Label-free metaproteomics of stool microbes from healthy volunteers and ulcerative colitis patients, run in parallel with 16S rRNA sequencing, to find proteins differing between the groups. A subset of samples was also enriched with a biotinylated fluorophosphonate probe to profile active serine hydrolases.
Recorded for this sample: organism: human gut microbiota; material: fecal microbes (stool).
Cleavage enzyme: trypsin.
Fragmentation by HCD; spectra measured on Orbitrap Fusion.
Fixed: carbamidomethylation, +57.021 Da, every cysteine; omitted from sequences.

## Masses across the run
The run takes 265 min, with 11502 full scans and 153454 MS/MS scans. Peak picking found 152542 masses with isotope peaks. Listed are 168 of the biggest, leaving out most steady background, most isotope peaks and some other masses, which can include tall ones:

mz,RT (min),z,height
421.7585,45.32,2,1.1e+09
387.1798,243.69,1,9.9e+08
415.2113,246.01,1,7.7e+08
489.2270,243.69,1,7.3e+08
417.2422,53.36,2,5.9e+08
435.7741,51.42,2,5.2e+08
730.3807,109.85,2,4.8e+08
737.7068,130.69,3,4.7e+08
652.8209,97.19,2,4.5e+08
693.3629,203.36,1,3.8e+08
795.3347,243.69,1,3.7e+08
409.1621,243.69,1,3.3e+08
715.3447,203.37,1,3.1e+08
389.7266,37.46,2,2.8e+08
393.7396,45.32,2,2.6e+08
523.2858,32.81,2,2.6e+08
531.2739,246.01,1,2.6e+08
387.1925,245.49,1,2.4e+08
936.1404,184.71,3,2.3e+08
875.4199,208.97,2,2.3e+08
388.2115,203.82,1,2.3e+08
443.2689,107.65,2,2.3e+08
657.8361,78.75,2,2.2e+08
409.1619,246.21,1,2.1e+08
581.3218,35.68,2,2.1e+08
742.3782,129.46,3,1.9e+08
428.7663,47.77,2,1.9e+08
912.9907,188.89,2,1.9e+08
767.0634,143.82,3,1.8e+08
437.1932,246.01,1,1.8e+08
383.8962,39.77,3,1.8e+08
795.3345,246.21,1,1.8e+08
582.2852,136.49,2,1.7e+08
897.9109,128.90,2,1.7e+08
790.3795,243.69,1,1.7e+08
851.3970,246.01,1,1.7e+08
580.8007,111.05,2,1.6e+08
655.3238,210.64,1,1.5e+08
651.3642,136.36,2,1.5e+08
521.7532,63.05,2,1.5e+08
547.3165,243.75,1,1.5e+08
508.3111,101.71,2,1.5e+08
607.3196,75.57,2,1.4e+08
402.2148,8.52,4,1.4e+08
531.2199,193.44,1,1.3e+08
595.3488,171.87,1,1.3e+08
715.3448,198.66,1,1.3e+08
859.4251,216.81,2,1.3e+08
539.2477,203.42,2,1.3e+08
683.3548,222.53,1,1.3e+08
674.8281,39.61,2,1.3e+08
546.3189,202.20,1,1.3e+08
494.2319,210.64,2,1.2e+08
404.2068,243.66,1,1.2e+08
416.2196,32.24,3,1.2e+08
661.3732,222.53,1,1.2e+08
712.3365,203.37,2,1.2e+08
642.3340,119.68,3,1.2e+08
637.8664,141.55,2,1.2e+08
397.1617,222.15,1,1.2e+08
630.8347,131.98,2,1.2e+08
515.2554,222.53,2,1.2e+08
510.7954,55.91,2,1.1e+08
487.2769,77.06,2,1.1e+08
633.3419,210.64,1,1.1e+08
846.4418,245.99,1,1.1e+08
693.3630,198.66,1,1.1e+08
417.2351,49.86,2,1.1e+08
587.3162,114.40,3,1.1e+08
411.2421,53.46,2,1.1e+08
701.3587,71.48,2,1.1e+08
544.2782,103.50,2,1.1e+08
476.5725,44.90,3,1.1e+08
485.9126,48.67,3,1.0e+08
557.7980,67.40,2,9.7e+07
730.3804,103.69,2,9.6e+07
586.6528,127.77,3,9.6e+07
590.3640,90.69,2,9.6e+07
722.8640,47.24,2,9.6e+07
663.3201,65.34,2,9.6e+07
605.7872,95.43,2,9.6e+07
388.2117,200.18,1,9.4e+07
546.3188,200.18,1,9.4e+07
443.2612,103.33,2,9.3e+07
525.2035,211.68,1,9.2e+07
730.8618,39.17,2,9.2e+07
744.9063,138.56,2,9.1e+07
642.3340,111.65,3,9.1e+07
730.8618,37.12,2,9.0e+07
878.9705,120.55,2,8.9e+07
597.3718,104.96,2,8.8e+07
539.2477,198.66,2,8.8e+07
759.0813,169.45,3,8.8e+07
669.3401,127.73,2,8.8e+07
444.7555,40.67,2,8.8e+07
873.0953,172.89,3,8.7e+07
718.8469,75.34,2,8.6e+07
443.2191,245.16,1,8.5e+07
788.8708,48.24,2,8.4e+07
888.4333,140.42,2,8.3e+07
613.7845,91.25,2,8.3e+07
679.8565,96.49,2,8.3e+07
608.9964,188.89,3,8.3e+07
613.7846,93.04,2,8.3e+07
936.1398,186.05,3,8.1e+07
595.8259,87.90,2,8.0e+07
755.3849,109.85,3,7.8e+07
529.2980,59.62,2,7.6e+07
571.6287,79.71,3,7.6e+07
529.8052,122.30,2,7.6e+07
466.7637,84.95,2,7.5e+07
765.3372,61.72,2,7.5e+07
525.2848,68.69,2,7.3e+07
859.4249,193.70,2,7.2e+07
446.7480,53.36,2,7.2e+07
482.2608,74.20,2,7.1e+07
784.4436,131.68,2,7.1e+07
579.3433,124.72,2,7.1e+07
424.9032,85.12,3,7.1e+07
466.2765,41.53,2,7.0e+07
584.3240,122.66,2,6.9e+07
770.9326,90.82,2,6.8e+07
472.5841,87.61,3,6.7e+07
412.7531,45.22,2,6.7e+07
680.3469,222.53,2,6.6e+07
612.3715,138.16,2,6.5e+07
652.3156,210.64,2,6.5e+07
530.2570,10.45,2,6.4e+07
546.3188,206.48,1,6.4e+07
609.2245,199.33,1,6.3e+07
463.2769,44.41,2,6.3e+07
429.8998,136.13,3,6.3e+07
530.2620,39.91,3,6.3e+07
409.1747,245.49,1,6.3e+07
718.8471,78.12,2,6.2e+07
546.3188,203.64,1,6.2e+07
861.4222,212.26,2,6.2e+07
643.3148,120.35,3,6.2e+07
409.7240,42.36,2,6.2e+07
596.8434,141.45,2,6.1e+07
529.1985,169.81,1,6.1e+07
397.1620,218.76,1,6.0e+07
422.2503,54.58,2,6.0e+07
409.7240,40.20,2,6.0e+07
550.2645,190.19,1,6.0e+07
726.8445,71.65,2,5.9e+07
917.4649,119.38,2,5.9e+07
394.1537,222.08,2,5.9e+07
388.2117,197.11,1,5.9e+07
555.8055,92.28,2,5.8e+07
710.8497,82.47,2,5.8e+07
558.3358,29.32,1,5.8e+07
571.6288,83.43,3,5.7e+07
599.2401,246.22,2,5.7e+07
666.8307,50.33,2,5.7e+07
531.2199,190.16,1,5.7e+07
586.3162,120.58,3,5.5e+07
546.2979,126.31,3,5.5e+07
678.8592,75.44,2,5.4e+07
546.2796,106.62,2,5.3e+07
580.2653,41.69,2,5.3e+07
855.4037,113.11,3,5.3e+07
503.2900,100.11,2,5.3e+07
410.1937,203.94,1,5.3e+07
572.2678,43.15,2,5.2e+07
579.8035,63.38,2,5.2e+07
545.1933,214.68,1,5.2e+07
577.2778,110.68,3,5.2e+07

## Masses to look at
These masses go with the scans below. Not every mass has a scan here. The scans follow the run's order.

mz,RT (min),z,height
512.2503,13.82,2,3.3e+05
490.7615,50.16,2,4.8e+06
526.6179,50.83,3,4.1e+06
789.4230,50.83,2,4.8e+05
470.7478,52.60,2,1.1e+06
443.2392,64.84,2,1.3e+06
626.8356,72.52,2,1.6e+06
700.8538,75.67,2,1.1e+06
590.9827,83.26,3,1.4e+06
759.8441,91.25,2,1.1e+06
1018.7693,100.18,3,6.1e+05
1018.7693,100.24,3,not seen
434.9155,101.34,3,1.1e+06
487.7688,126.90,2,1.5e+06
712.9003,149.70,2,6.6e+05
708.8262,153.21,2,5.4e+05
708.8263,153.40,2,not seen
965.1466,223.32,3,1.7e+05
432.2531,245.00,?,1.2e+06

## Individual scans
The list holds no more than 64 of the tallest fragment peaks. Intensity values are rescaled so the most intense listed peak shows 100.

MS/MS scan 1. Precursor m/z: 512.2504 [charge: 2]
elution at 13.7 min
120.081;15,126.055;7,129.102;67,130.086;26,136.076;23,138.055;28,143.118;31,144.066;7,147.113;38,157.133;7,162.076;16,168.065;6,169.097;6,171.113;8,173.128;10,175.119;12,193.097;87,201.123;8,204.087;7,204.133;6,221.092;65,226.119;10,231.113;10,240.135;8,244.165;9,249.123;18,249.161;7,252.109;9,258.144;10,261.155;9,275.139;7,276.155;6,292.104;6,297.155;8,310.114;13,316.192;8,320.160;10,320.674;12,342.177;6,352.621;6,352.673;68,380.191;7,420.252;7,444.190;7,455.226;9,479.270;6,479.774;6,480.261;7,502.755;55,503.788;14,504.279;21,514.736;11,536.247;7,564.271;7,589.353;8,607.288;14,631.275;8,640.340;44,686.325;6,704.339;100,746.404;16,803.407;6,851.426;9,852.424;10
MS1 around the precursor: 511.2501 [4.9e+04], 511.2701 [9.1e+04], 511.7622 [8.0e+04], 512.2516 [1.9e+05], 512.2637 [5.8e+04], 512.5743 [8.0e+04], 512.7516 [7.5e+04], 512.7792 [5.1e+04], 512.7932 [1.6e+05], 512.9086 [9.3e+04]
Rank 1: GYVPAQM(ox)NK (99%)
Peaks accounted for:
y(1)-18	129.102
y(1)-17	130.086
Y immonium	136.076
y(1)	147.113
PA internal	169.097
a(2)	193.097
b(2)	221.092
y(2)	261.155
PAQ internal	297.155
b(3)	320.160
y(6)-64^2+	320.674
y(6)^2+	352.673
PAQM(ox) internal	444.190
y(4)	536.247
y(5)	607.288
y(6)-64	640.340
y(6)	704.339
y(7)	803.407

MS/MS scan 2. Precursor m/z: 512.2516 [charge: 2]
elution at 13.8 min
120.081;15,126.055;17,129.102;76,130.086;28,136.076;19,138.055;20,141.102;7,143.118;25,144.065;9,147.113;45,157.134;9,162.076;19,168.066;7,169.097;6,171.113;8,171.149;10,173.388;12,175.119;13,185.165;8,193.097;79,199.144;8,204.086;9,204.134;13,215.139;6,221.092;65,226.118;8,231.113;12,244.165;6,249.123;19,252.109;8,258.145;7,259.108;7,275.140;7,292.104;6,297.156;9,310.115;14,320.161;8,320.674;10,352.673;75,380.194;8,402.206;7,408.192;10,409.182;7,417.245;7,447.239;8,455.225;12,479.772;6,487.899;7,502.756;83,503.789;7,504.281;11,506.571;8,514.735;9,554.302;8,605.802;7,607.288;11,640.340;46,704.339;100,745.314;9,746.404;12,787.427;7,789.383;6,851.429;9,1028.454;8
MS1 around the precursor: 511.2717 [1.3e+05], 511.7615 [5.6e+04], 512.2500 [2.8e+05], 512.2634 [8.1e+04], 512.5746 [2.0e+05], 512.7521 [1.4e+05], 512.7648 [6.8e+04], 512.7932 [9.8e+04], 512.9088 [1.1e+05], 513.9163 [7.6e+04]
Same precursor as scan 1 and at about the same time. Recurring here: that scan's b(2), b(3), y(1), y(5), y(6) and y(6)^2+.
Rank 1: GYVPAQM(ox)NK (95%)
Peaks accounted for:
y(1)-18	129.102
y(1)-17	130.086
Y immonium	136.076
y(1)	147.113
a(2)	193.097
b(2)	221.092
PAQ internal	297.156
b(3)	320.161
y(6)-64^2+	320.674
y(6)^2+	352.673
y(7)^2+	402.206
y(3)	408.192
y(5)	607.288
y(6)-64	640.340
y(6)	704.339

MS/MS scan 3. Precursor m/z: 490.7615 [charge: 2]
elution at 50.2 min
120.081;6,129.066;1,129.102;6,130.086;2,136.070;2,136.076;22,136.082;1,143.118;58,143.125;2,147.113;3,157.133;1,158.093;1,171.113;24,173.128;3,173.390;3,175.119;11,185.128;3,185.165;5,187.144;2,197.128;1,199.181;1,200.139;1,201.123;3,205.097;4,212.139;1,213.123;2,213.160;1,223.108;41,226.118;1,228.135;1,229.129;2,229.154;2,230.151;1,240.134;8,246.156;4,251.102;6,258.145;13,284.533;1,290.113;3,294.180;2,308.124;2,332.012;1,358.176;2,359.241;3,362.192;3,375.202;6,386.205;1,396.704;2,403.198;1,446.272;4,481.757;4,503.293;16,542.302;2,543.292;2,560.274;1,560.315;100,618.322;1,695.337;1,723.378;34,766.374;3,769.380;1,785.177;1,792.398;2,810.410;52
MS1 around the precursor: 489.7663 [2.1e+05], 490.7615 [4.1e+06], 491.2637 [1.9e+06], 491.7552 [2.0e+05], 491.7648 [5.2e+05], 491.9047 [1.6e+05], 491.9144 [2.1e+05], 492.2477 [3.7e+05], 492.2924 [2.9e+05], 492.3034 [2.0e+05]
Rank 1: GLSYGGSLAR (99%)
Peaks accounted for:
Y immonium	136.076
a(2)	143.118
LA-28 internal	157.133
y(1)-17	158.093
b(2)	171.113
LS-28 internal	173.128
y(1)	175.119
LA internal	185.128
LS internal	201.123
SY-28 internal	223.108
y(2)-17	229.129
a(3)	230.151
b(3)-18	240.134
y(2)	246.156
SY internal	251.102
b(3)	258.145
SYG-18 internal	290.113
SYG internal	308.124
y(3)	359.241
y(7)^2+	362.192
y(8)-18^2+	396.704
b(4)-18	403.198
y(4)	446.272
prec-18^2+	481.757
y(5)	503.293
y(6)-18	542.302
y(6)-17	543.292
y(6)	560.315
y(7)	723.378
y(8)-18	792.398
y(8)	810.410

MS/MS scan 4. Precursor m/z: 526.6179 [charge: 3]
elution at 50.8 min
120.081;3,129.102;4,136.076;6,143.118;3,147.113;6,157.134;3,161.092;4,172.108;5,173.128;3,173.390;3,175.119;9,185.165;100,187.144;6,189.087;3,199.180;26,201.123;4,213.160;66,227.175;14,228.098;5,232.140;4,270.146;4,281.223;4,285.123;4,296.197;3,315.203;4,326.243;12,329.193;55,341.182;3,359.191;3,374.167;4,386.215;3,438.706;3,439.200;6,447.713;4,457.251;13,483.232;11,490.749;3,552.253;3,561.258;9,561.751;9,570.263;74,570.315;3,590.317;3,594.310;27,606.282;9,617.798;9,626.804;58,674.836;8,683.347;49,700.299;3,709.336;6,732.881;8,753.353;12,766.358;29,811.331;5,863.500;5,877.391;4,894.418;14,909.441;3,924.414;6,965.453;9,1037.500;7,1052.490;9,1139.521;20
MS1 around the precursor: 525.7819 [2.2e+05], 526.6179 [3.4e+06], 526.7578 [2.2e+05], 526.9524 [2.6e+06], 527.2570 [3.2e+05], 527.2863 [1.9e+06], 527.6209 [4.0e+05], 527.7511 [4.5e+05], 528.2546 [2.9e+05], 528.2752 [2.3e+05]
Rank 1: IVILSSAQGDHQPGR (99%)
Peaks accounted for:
LS-28 internal	173.128
y(1)	175.119
a(2)	185.165
IL-28 internal	199.180
LS internal	201.123
b(2)	213.160
IL internal	227.175
y(2)	232.140
b(3)	326.243
y(3)	329.193
LSSA internal	359.191
SSAQ internal	374.167
y(8)-18^2+	438.706
y(8)-17^2+	439.200
y(8)^2+	447.713
y(4)	457.251
y(9)^2+	483.232
y(11)-18^2+	561.258
y(11)-17^2+	561.751
y(11)^2+	570.263
y(5)	594.310
y(12)-18^2+	617.798
y(12)^2+	626.804
y(13)-17^2+	674.836
y(13)^2+	683.347
y(6)	709.336
y(14)^2+	732.881
y(7)	766.358
y(8)-17	877.391
y(8)	894.418
y(9)	965.453
y(10)	1052.490
y(11)	1139.521

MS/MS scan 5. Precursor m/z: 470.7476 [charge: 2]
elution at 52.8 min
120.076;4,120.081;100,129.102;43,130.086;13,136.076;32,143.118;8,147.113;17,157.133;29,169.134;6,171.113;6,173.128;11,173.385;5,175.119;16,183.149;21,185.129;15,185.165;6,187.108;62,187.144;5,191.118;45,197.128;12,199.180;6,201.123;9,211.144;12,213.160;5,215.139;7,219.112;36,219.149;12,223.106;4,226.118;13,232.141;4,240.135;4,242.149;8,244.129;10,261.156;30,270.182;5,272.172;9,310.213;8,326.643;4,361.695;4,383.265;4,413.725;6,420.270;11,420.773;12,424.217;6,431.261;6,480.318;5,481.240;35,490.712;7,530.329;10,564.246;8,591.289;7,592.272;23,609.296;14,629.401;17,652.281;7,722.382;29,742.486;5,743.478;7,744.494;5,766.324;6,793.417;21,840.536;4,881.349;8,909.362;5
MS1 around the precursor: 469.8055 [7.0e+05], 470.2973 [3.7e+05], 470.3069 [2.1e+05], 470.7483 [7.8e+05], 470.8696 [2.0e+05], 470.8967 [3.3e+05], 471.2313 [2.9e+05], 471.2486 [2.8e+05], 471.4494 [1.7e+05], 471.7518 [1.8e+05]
Rank 1: FAIQGYNK (99%)
Peaks accounted for:
F immonium	120.081
y(1)-18	129.102
y(1)-17	130.086
Y immonium	136.076
y(1)	147.113
AI-28 internal	157.133
AI internal	185.129
a(2)	191.118
b(2)	219.112
IQ internal	242.149
y(2)-17	244.129
y(2)	261.156
y(6)^2+	361.695
y(3)	424.217
y(4)	481.240
y(5)-17	592.272
y(5)	609.296
y(6)	722.382
y(7)	793.417

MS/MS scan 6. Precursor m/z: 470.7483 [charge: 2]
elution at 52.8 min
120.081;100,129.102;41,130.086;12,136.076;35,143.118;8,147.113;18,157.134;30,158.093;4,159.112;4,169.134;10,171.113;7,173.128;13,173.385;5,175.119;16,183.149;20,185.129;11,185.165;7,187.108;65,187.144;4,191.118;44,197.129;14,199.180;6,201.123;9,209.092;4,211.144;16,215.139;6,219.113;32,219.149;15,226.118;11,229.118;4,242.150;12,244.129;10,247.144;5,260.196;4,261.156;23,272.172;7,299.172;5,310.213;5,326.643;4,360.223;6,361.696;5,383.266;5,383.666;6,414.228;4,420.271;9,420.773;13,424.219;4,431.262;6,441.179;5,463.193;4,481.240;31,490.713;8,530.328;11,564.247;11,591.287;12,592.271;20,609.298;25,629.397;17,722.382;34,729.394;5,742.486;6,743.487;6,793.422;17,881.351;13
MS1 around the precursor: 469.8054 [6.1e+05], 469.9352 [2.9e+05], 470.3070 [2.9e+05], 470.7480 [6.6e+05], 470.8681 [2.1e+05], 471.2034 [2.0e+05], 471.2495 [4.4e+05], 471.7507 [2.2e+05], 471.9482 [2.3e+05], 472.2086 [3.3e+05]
Same precursor as scan 5 and at about the same time. Shared peaks include scan 5's y(1), y(2), y(3), y(4), y(5), y(6), y(6)^2+ and y(7).
Rank 1: FAIQGYNK (99%)
Peaks accounted for:
F immonium	120.081
y(1)-18	129.102
y(1)-17	130.086
Y immonium	136.076
y(1)	147.113
AI-28 internal	157.134
AI internal	185.129
a(2)	191.118
b(2)	219.113
IQ internal	242.150
y(2)-17	244.129
y(2)	261.156
IQG internal	299.172
y(6)^2+	361.696
y(3)	424.219
QGYN internal	463.193
y(4)	481.240
y(5)-17	592.271
y(5)	609.298
y(6)	722.382
y(7)	793.422

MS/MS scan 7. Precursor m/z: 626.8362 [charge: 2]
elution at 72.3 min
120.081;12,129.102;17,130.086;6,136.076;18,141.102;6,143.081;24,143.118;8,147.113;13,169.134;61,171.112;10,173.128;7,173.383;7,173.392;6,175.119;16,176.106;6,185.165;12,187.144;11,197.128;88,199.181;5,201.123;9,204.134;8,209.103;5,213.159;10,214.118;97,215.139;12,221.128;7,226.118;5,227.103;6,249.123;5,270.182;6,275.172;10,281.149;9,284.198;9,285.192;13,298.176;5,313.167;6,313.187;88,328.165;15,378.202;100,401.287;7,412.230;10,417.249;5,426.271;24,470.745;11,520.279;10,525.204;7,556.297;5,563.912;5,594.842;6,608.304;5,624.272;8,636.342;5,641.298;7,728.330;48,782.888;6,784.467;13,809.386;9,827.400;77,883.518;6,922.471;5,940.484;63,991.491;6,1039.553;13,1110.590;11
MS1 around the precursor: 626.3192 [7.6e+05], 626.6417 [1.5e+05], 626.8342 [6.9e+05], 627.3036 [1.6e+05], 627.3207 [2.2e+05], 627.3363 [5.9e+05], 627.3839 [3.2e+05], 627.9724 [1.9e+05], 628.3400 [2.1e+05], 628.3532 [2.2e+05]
Rank 1: (carb)-VAVIVSNDHAGK (90%)
Peaks accounted for:
y(1)-18	129.102
y(1)-17	130.086
b(1)	143.081
AV-28 internal	143.118
y(1)	147.113
AV internal	171.112
VI-28 internal	185.165
y(2)	204.134
HA internal	209.103
VI internal	213.159
b(2)	214.118
y(3)	275.172
AVI internal	284.198
a(3)	285.192
b(3)	313.187
y(4)	412.230
b(4)	426.271
y(9)^2+	470.745
y(10)^2+	520.279
y(6)-17	624.272
y(6)	641.298
y(7)	728.330
y(8)-18	809.386
y(8)	827.400
y(9)-18	922.471
y(9)	940.484
y(10)	1039.553
y(11)	1110.590

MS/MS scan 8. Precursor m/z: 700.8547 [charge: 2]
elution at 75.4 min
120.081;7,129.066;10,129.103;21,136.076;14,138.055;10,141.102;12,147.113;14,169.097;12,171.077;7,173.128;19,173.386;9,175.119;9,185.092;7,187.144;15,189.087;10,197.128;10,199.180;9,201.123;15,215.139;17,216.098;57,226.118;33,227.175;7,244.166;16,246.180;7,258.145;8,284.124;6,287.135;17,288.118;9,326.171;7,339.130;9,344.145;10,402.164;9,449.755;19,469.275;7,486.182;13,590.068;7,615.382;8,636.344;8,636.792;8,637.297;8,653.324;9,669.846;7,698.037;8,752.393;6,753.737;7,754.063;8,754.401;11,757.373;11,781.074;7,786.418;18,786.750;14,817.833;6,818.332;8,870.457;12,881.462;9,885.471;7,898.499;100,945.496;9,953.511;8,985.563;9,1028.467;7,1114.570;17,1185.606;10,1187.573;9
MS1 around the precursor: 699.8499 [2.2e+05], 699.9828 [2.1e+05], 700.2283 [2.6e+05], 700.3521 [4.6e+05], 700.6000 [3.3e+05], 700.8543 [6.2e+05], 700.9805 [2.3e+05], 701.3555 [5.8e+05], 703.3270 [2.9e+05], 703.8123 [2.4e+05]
Rank 1: TNADTPADALNAVK (99%)
Peaks accounted for:
y(1)-18	129.103
y(1)	147.113
b(2)	216.098
y(2)	246.180
PAD internal	284.124
b(3)	287.135
ADT internal	288.118
b(4)	402.164
y(9)^2+	449.755
b(5)-17	486.182
y(6)	615.382
y(9)-17	881.462
y(9)	898.499
y(11)	1114.570
y(12)	1185.606

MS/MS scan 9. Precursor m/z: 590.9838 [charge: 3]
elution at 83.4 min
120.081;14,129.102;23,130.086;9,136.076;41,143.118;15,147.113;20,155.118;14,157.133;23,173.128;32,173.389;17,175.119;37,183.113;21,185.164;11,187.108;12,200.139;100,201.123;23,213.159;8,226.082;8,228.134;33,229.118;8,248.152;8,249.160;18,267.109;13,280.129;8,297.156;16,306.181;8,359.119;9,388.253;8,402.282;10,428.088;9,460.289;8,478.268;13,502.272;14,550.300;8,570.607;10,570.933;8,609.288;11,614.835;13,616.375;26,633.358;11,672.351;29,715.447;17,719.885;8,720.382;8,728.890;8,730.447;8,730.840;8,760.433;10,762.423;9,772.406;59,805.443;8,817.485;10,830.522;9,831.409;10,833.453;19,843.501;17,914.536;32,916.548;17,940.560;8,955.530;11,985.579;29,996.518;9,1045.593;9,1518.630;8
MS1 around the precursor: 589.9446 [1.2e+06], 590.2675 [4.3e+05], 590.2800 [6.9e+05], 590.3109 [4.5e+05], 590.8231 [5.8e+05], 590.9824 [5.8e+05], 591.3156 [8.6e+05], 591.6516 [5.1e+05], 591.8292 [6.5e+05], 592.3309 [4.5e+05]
Rank 1: NLSIDDQAAQVDVVKR (99%)
Peaks accounted for:
LS-28 internal	173.128
y(1)	175.119
LS-18 internal	183.113
a(2)	200.139
LS internal	201.123
b(2)	228.134
ID internal	229.118
b(3)-18	297.156
DDQ internal	359.119
y(3)	402.282
y(11)^2+	614.835
y(5)	616.375
y(12)^2+	672.351
y(6)	715.447
y(13)-18^2+	719.885
y(13)-17^2+	720.382
y(13)^2+	728.890
y(14)^2+	772.406
y(7)	843.501
y(8)	914.536
y(9)	985.579

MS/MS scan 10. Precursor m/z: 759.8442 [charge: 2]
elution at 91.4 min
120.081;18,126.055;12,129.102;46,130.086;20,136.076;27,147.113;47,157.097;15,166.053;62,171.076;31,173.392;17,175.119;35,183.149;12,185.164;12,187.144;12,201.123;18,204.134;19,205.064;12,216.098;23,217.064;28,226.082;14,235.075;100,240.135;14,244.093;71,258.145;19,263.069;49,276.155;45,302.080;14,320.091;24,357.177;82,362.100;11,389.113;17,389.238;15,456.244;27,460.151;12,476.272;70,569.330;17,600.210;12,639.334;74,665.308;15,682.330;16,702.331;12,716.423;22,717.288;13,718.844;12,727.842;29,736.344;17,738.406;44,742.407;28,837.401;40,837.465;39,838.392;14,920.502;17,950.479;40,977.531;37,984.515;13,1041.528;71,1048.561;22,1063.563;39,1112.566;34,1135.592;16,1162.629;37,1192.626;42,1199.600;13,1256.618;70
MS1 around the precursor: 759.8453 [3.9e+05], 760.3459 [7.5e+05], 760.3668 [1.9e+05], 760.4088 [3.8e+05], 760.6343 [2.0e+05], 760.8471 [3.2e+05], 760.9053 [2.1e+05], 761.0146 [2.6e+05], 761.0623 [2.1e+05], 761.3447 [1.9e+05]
Rank 1: DM(ox)GSAGM(ox)VVYSIEK (99%)
Peaks accounted for:
y(1)-18	129.102
y(1)-17	130.086
Y immonium	136.076
y(1)	147.113
SI internal	201.123
M(ox)G internal	205.064
GSA internal	216.098
a(2)	235.075
y(2)-18	258.145
b(2)	263.069
y(2)	276.155
b(3)-18	302.080
b(3)	320.091
b(4)-18	389.113
y(3)	389.238
b(5)-18	460.151
y(4)	476.272
y(5)	639.334
y(13)^2+	702.331
b(8)-64	717.288
prec-64^2+	727.842
y(6)	738.406
y(7)	837.465
y(9)-64	977.531
y(8)	984.515
y(9)	1041.528
y(10)-64	1048.561
y(10)	1112.566
y(11)-64	1135.592
y(12)-64	1192.626
y(11)	1199.600
y(12)	1256.618

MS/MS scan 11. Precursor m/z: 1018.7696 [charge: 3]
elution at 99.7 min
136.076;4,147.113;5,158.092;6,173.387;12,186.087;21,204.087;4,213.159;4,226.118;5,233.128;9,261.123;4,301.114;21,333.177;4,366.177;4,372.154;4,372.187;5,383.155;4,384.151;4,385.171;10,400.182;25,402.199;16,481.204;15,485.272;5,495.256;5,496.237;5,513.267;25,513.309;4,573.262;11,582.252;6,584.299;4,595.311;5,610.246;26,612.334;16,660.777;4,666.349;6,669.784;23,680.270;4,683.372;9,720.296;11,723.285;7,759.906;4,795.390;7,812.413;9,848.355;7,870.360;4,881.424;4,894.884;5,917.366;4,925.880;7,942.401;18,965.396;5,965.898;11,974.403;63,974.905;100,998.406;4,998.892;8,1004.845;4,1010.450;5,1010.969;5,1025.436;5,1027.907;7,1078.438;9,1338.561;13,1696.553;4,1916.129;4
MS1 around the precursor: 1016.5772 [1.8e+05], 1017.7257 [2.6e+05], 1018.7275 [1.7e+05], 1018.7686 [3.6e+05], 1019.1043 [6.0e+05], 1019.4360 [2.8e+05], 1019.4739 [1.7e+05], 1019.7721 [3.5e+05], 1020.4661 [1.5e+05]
Rank 1: NADVLVAESTPP(ox)GNDEPYTEQM(ox)GNCGEK (15%) or NADVLVAESTPPGNDEP(ox)YTEQM(ox)GNCGEK (15%)
Localization is not certain.
Peaks accounted for, taking the likeliest candidate:
Y immonium	136.076
y(1)	147.113
a(2)	158.092
b(2)	186.087
b(3)	301.114
y(3)	333.177
a(4)	372.187
b(4)-17	383.155
b(4)	400.182
a(5)	485.272
b(5)-18	495.256
b(5)-17	496.237
b(5)	513.267
b(6)-17	595.311
b(6)	612.334
b(7)-17	666.349
b(7)	683.372
b(8)-17	795.390
b(8)	812.413
y(18)^2+	1027.907
y(19)^2+	1078.438

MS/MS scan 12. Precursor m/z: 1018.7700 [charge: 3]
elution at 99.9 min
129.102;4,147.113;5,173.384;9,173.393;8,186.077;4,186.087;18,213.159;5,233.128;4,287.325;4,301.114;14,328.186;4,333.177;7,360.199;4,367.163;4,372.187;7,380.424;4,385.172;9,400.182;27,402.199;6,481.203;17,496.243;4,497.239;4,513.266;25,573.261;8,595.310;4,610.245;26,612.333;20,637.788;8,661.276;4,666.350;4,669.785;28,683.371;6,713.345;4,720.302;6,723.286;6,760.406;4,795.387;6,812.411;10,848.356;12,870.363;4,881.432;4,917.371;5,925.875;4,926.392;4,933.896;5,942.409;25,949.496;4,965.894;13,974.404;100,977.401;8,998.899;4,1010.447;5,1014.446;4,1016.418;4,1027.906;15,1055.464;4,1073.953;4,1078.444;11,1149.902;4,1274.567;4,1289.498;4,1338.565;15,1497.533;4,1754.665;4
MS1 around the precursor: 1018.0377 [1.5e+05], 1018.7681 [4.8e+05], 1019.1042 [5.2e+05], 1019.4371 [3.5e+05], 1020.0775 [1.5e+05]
Rank 1: NADVLVAESTPPGNDEP(ox)YTEQM(ox)GNCGEK (20%) or NADVLVAESTPP(ox)GNDEPYTEQM(ox)GNCGEK (15%)
Localization is not certain.
Peaks accounted for, taking the likeliest candidate:
y(1)-18	129.102
y(1)	147.113
b(2)	186.087
b(3)	301.114
DVL internal	328.186
y(3)	333.177
a(4)	372.187
b(4)	400.182
PPGND internal	481.203
b(5)-17	496.243
b(5)	513.266
b(6)-17	595.310
PPGNDE internal	610.245
b(6)	612.333
b(7)-17	666.350
b(7)	683.371
y(12)^2+	723.286
b(8)-17	795.387
b(8)	812.411
b(9)-18	881.432
y(18)^2+	1027.906

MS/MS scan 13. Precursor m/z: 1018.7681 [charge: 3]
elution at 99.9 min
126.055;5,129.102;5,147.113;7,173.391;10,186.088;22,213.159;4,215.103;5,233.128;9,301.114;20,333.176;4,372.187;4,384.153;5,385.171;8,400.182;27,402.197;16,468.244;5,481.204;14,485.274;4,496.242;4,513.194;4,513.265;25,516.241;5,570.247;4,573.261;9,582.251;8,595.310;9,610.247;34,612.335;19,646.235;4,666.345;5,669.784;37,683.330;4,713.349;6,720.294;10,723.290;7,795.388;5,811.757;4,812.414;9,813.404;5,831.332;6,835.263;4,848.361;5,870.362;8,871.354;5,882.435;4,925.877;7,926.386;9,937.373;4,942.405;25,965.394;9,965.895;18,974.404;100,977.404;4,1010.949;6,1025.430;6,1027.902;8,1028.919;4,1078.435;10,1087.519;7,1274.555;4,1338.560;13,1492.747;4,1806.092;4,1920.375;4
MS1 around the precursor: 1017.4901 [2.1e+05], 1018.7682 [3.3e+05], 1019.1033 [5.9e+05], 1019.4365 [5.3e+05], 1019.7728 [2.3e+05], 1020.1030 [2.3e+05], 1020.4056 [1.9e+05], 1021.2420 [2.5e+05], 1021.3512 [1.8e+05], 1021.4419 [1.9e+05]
Rank 1: NADVLVAESTPPGNDEPYTEQM(diox)GNCGEK (35%)
Peaks accounted for:
y(1)-18	129.102
y(1)	147.113
b(2)	186.088
b(3)	301.114
y(3)	333.176
a(4)	372.187
PGND internal	384.153
b(4)	400.182
PPGND internal	481.204
a(5)	485.274
b(5)-17	496.242
PGNDE internal	513.194
b(5)	513.265
b(6)-17	595.310
PPGNDE internal	610.247
b(6)	612.335
b(7)-17	666.345
y(12)^2+	723.290
b(8)-17	795.388
b(8)	812.414
y(18)^2+	1027.902
y(19)^2+	1078.435

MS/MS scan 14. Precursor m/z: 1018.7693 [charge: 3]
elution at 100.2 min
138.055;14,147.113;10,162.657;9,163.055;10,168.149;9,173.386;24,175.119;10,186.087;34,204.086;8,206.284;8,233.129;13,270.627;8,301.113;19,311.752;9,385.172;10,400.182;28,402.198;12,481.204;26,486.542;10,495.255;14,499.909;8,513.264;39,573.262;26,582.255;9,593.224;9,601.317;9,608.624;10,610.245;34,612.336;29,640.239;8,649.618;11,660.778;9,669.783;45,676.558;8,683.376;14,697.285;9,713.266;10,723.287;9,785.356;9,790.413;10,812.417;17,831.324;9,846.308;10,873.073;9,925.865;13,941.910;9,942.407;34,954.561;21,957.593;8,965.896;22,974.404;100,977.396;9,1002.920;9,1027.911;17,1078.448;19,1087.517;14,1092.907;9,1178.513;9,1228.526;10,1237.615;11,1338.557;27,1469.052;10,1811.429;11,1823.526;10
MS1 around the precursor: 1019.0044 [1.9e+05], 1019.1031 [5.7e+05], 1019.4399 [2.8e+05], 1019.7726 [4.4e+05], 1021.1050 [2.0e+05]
Rank 1: NADVLVAESTPPGNDEPYTEQM(diox)GNCGEK (35%)
Peaks accounted for:
y(1)	147.113
b(2)	186.087
b(3)	301.113
b(4)	400.182
PPGND internal	481.204
b(5)-18	495.255
b(5)	513.264
y(10)^2+	593.224
PPGNDE internal	610.245
b(6)	612.336
b(7)	683.376
y(12)^2+	723.287
b(8)	812.417
y(18)^2+	1027.911
y(19)^2+	1078.448

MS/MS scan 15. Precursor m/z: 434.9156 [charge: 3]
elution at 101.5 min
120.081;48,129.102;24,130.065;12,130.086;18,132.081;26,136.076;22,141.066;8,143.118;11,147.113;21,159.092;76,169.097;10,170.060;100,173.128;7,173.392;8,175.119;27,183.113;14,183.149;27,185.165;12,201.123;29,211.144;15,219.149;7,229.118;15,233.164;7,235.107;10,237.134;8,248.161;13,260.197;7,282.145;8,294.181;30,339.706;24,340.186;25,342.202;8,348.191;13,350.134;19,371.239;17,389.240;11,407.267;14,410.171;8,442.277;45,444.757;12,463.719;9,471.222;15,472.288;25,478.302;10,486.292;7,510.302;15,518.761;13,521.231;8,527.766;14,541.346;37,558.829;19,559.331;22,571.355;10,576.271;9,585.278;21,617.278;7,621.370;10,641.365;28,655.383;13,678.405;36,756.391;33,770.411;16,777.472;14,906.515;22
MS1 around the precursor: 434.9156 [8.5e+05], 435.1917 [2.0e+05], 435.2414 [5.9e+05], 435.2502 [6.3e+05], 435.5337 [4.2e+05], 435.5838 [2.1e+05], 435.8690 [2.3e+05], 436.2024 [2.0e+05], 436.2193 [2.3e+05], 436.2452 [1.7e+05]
Rank 1: WPLEVHVAPVR (99%)
Peaks accounted for:
W immonium	159.092
y(1)	175.119
y(6)^2+	339.706
PLE internal	340.186
LEV internal	342.202
y(3)	371.239
y(7)^2+	389.240
y(4)	442.277
y(8)-18^2+	444.757
y(9)^2+	510.302
y(5)	541.346
y(10)^2+	558.829
y(10)^2+ 13C	559.331
y(6)	678.405
y(7)	777.472
y(8)	906.515

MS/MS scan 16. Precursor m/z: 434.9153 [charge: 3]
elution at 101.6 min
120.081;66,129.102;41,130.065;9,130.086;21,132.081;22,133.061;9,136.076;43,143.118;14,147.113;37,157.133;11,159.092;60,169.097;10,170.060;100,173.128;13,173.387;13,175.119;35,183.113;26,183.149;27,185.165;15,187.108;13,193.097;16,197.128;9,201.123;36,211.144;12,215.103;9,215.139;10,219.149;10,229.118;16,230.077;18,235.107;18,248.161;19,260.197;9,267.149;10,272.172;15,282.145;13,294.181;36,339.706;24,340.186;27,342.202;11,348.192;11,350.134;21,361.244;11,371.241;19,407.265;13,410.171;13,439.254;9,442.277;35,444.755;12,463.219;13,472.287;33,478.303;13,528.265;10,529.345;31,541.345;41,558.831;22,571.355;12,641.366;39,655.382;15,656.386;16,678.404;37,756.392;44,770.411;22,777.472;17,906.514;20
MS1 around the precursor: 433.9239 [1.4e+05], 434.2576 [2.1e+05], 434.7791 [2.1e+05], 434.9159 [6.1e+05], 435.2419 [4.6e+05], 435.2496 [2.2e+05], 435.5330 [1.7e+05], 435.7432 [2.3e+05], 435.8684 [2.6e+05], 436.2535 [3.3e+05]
The same precursor as scan 15 and at about the same time. Shared peaks include scan 15's y(3), y(4), y(5), y(6), y(6)^2+, y(7), y(8) and y(10)^2+.
Rank 1: WPLEVHVAPVR (99%)
Peaks accounted for:
W immonium	159.092
y(1)	175.119
y(6)^2+	339.706
PLE internal	340.186
LEV internal	342.202
y(3)	371.241
PLEV internal	439.254
y(4)	442.277
y(8)-18^2+	444.755
y(5)	541.345
y(10)^2+	558.831
y(6)	678.404
y(7)	777.472
y(8)	906.514

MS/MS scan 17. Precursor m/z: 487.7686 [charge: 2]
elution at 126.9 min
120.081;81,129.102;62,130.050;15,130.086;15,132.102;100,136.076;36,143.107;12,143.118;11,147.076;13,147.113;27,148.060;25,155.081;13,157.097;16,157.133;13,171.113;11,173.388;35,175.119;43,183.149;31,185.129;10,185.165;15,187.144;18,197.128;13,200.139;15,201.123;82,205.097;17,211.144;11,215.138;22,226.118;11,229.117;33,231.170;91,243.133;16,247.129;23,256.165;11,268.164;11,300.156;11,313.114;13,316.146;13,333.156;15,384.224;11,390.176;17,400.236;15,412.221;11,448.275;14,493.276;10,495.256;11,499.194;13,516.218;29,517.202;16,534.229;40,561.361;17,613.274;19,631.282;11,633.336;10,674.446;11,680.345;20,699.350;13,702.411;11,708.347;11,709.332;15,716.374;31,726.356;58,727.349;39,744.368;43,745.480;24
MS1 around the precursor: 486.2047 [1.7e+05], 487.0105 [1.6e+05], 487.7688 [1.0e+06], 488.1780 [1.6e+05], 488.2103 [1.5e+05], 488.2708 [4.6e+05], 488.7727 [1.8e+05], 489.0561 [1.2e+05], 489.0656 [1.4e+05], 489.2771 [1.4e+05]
Rank 1: FGQGSGPIVL (99%)
Peaks accounted for:
F immonium	120.081
y(1)	132.102
b(2)	205.097
y(2)	231.170
GPI internal	268.164
b(3)	333.156
b(4)	390.176
b(6)-18	516.218
b(6)-17	517.202
b(6)	534.229
b(7)-18	613.274
b(7)	631.282
a(8)	716.374
b(8)-18	726.356
b(8)	744.368

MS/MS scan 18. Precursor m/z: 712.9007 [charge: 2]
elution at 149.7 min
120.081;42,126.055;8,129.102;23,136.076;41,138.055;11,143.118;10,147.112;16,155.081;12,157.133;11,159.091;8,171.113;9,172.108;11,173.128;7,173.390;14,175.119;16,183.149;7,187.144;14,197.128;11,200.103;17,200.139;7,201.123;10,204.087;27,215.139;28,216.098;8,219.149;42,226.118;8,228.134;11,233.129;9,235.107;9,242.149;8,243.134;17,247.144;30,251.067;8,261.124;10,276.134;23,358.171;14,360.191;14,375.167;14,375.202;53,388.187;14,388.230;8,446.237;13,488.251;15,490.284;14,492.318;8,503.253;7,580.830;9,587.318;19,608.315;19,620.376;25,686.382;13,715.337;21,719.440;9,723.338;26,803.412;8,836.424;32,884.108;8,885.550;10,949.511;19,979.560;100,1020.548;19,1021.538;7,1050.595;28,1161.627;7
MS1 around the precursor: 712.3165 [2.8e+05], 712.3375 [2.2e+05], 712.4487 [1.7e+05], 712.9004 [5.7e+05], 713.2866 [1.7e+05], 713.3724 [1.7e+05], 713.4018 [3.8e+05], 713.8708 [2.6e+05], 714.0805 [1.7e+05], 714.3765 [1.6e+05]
Rank 1: VFQAPYVGAVVFK (99%)
Peaks accounted for:
F immonium	120.081
y(1)-18	129.102
Y immonium	136.076
AV-28 internal	143.118
y(1)	147.112
AV internal	171.113
QA-28 internal	172.108
QA internal	200.103
a(2)	219.149
VGA internal	228.134
PY-28 internal	233.129
b(2)	247.144
PY internal	261.124
FQ internal	276.134
PYV internal	360.191
b(3)	375.202
b(4)	446.237
PYVGA internal	488.251
y(9)^2+	490.284
y(4)	492.318
PYVGAV internal	587.318
y(6)	620.376
y(7)	719.440
y(9)	979.560
y(10)	1050.595
y(11)-17	1161.627

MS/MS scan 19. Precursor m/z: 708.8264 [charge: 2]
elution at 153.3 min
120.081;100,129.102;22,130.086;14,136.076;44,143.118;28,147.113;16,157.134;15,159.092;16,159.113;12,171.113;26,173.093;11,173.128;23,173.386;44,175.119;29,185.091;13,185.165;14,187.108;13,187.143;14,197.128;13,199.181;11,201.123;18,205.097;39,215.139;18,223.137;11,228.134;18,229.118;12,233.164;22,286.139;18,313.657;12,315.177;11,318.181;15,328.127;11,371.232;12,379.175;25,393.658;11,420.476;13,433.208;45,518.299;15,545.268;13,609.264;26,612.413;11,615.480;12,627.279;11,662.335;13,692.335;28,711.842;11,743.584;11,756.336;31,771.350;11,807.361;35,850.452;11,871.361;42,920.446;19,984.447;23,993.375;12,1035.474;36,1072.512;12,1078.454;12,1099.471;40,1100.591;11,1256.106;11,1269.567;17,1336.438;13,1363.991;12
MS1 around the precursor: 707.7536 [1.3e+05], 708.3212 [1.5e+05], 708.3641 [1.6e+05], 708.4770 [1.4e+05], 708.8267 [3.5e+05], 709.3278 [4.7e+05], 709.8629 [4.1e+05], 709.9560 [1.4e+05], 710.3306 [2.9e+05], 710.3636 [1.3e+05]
Rank 1: FGLDLDFTEGM(ox)R (99%)
Peaks accounted for:
F immonium	120.081
y(1)	175.119
b(2)	205.097
GLD internal	286.139
y(3)-64	315.177
b(3)	318.181
y(3)	379.175
b(4)	433.208
y(5)-64	545.268
y(5)	609.264
y(6)-64	692.335
y(6)	756.336
y(7)-64	807.361
y(7)	871.361
y(8)-64	920.446
y(8)	984.447
y(9)-64	1035.474
y(9)	1099.471
y(11)	1269.567

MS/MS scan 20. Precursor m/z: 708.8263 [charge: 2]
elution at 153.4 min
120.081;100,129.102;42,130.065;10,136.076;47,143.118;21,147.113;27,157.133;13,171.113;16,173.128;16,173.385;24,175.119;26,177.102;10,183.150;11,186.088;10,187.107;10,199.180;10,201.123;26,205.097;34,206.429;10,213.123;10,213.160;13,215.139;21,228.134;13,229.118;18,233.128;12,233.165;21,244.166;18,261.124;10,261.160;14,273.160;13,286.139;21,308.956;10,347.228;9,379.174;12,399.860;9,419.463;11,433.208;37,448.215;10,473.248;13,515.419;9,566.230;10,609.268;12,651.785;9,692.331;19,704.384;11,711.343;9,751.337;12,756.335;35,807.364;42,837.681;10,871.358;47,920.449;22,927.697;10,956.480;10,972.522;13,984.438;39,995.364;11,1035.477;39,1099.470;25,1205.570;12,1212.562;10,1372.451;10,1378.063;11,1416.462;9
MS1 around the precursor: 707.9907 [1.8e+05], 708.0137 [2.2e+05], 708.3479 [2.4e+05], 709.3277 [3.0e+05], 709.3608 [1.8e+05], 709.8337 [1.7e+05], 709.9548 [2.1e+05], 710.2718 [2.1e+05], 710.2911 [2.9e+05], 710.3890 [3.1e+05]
The same precursor as scan 19 and at about the same time. Shared peaks include that scan's b(4), y(1), y(3), y(5), y(6), y(7), y(8) and y(9).
Rank 1: FGLDLDFTEGM(ox)R (99%)
Peaks accounted for:
F immonium	120.081
y(1)	175.119
a(2)	177.102
b(2)	205.097
GLD internal	286.139
y(3)	379.174
b(4)	433.208
y(5)	609.268
y(6)-64	692.331
y(6)	756.335
y(7)-64	807.364
y(7)	871.358
y(8)-64	920.449
y(8)	984.438
y(9)-64	1035.477
y(9)	1099.470
y(10)	1212.562

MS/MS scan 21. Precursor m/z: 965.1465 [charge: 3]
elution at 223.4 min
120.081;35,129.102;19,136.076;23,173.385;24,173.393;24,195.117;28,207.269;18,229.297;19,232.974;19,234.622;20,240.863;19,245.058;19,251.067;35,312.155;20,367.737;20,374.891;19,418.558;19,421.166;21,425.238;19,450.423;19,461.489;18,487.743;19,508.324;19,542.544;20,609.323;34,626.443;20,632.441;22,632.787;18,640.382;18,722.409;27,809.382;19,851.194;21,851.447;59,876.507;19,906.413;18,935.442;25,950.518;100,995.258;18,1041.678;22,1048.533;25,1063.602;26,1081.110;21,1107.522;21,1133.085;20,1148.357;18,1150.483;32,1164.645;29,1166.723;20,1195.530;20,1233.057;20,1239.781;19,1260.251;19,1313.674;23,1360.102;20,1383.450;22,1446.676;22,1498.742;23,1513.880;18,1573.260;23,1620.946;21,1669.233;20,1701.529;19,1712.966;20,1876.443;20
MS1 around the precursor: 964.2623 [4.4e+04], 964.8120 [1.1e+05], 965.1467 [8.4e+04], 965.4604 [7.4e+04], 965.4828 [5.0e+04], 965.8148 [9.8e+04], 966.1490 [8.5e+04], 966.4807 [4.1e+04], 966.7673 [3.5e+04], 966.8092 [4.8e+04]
Rank 1: AKYTNDELLEAFGEM(ox)TLVELSEFVK selected as M+1 (90%)
Peaks accounted for:
F immonium	120.081
y(1)-18	129.102
Y immonium	136.076
y(5)	609.323
y(6)	722.409
y(7)	851.447
b(16)-18^2+	906.413
b(8)	935.442
y(8)	950.518
b(9)	1048.533
y(9)	1063.602
y(10)	1164.645

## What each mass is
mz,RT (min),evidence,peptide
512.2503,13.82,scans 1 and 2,GYVPAQM(ox)NK
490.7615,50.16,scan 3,GLSYGGSLAR
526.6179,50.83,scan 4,IVILSSAQGDHQPGR
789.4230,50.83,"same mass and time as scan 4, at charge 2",IVILSSAQGDHQPGR
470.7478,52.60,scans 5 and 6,FAIQGYNK
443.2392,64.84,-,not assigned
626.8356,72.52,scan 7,(carb)-VAVIVSNDHAGK
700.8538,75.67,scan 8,TNADTPADALNAVK
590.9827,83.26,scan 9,NLSIDDQAAQVDVVKR
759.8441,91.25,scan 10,DM(ox)GSAGM(ox)VVYSIEK
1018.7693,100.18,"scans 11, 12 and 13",NADVLVAESTPPGNDEPYTEQM(diox)GNCGEK (only a guess)
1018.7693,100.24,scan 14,NADVLVAESTPPGNDEPYTEQM(diox)GNCGEK (only a guess)
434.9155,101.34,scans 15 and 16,WPLEVHVAPVR
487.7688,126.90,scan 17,FGQGSGPIVL
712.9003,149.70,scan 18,VFQAPYVGAVVFK
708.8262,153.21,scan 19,FGLDLDFTEGM(ox)R
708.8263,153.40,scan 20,FGLDLDFTEGM(ox)R
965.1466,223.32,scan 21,AKYTNDELLEAFGEM(ox)TLVELSEFVK selected as M+1
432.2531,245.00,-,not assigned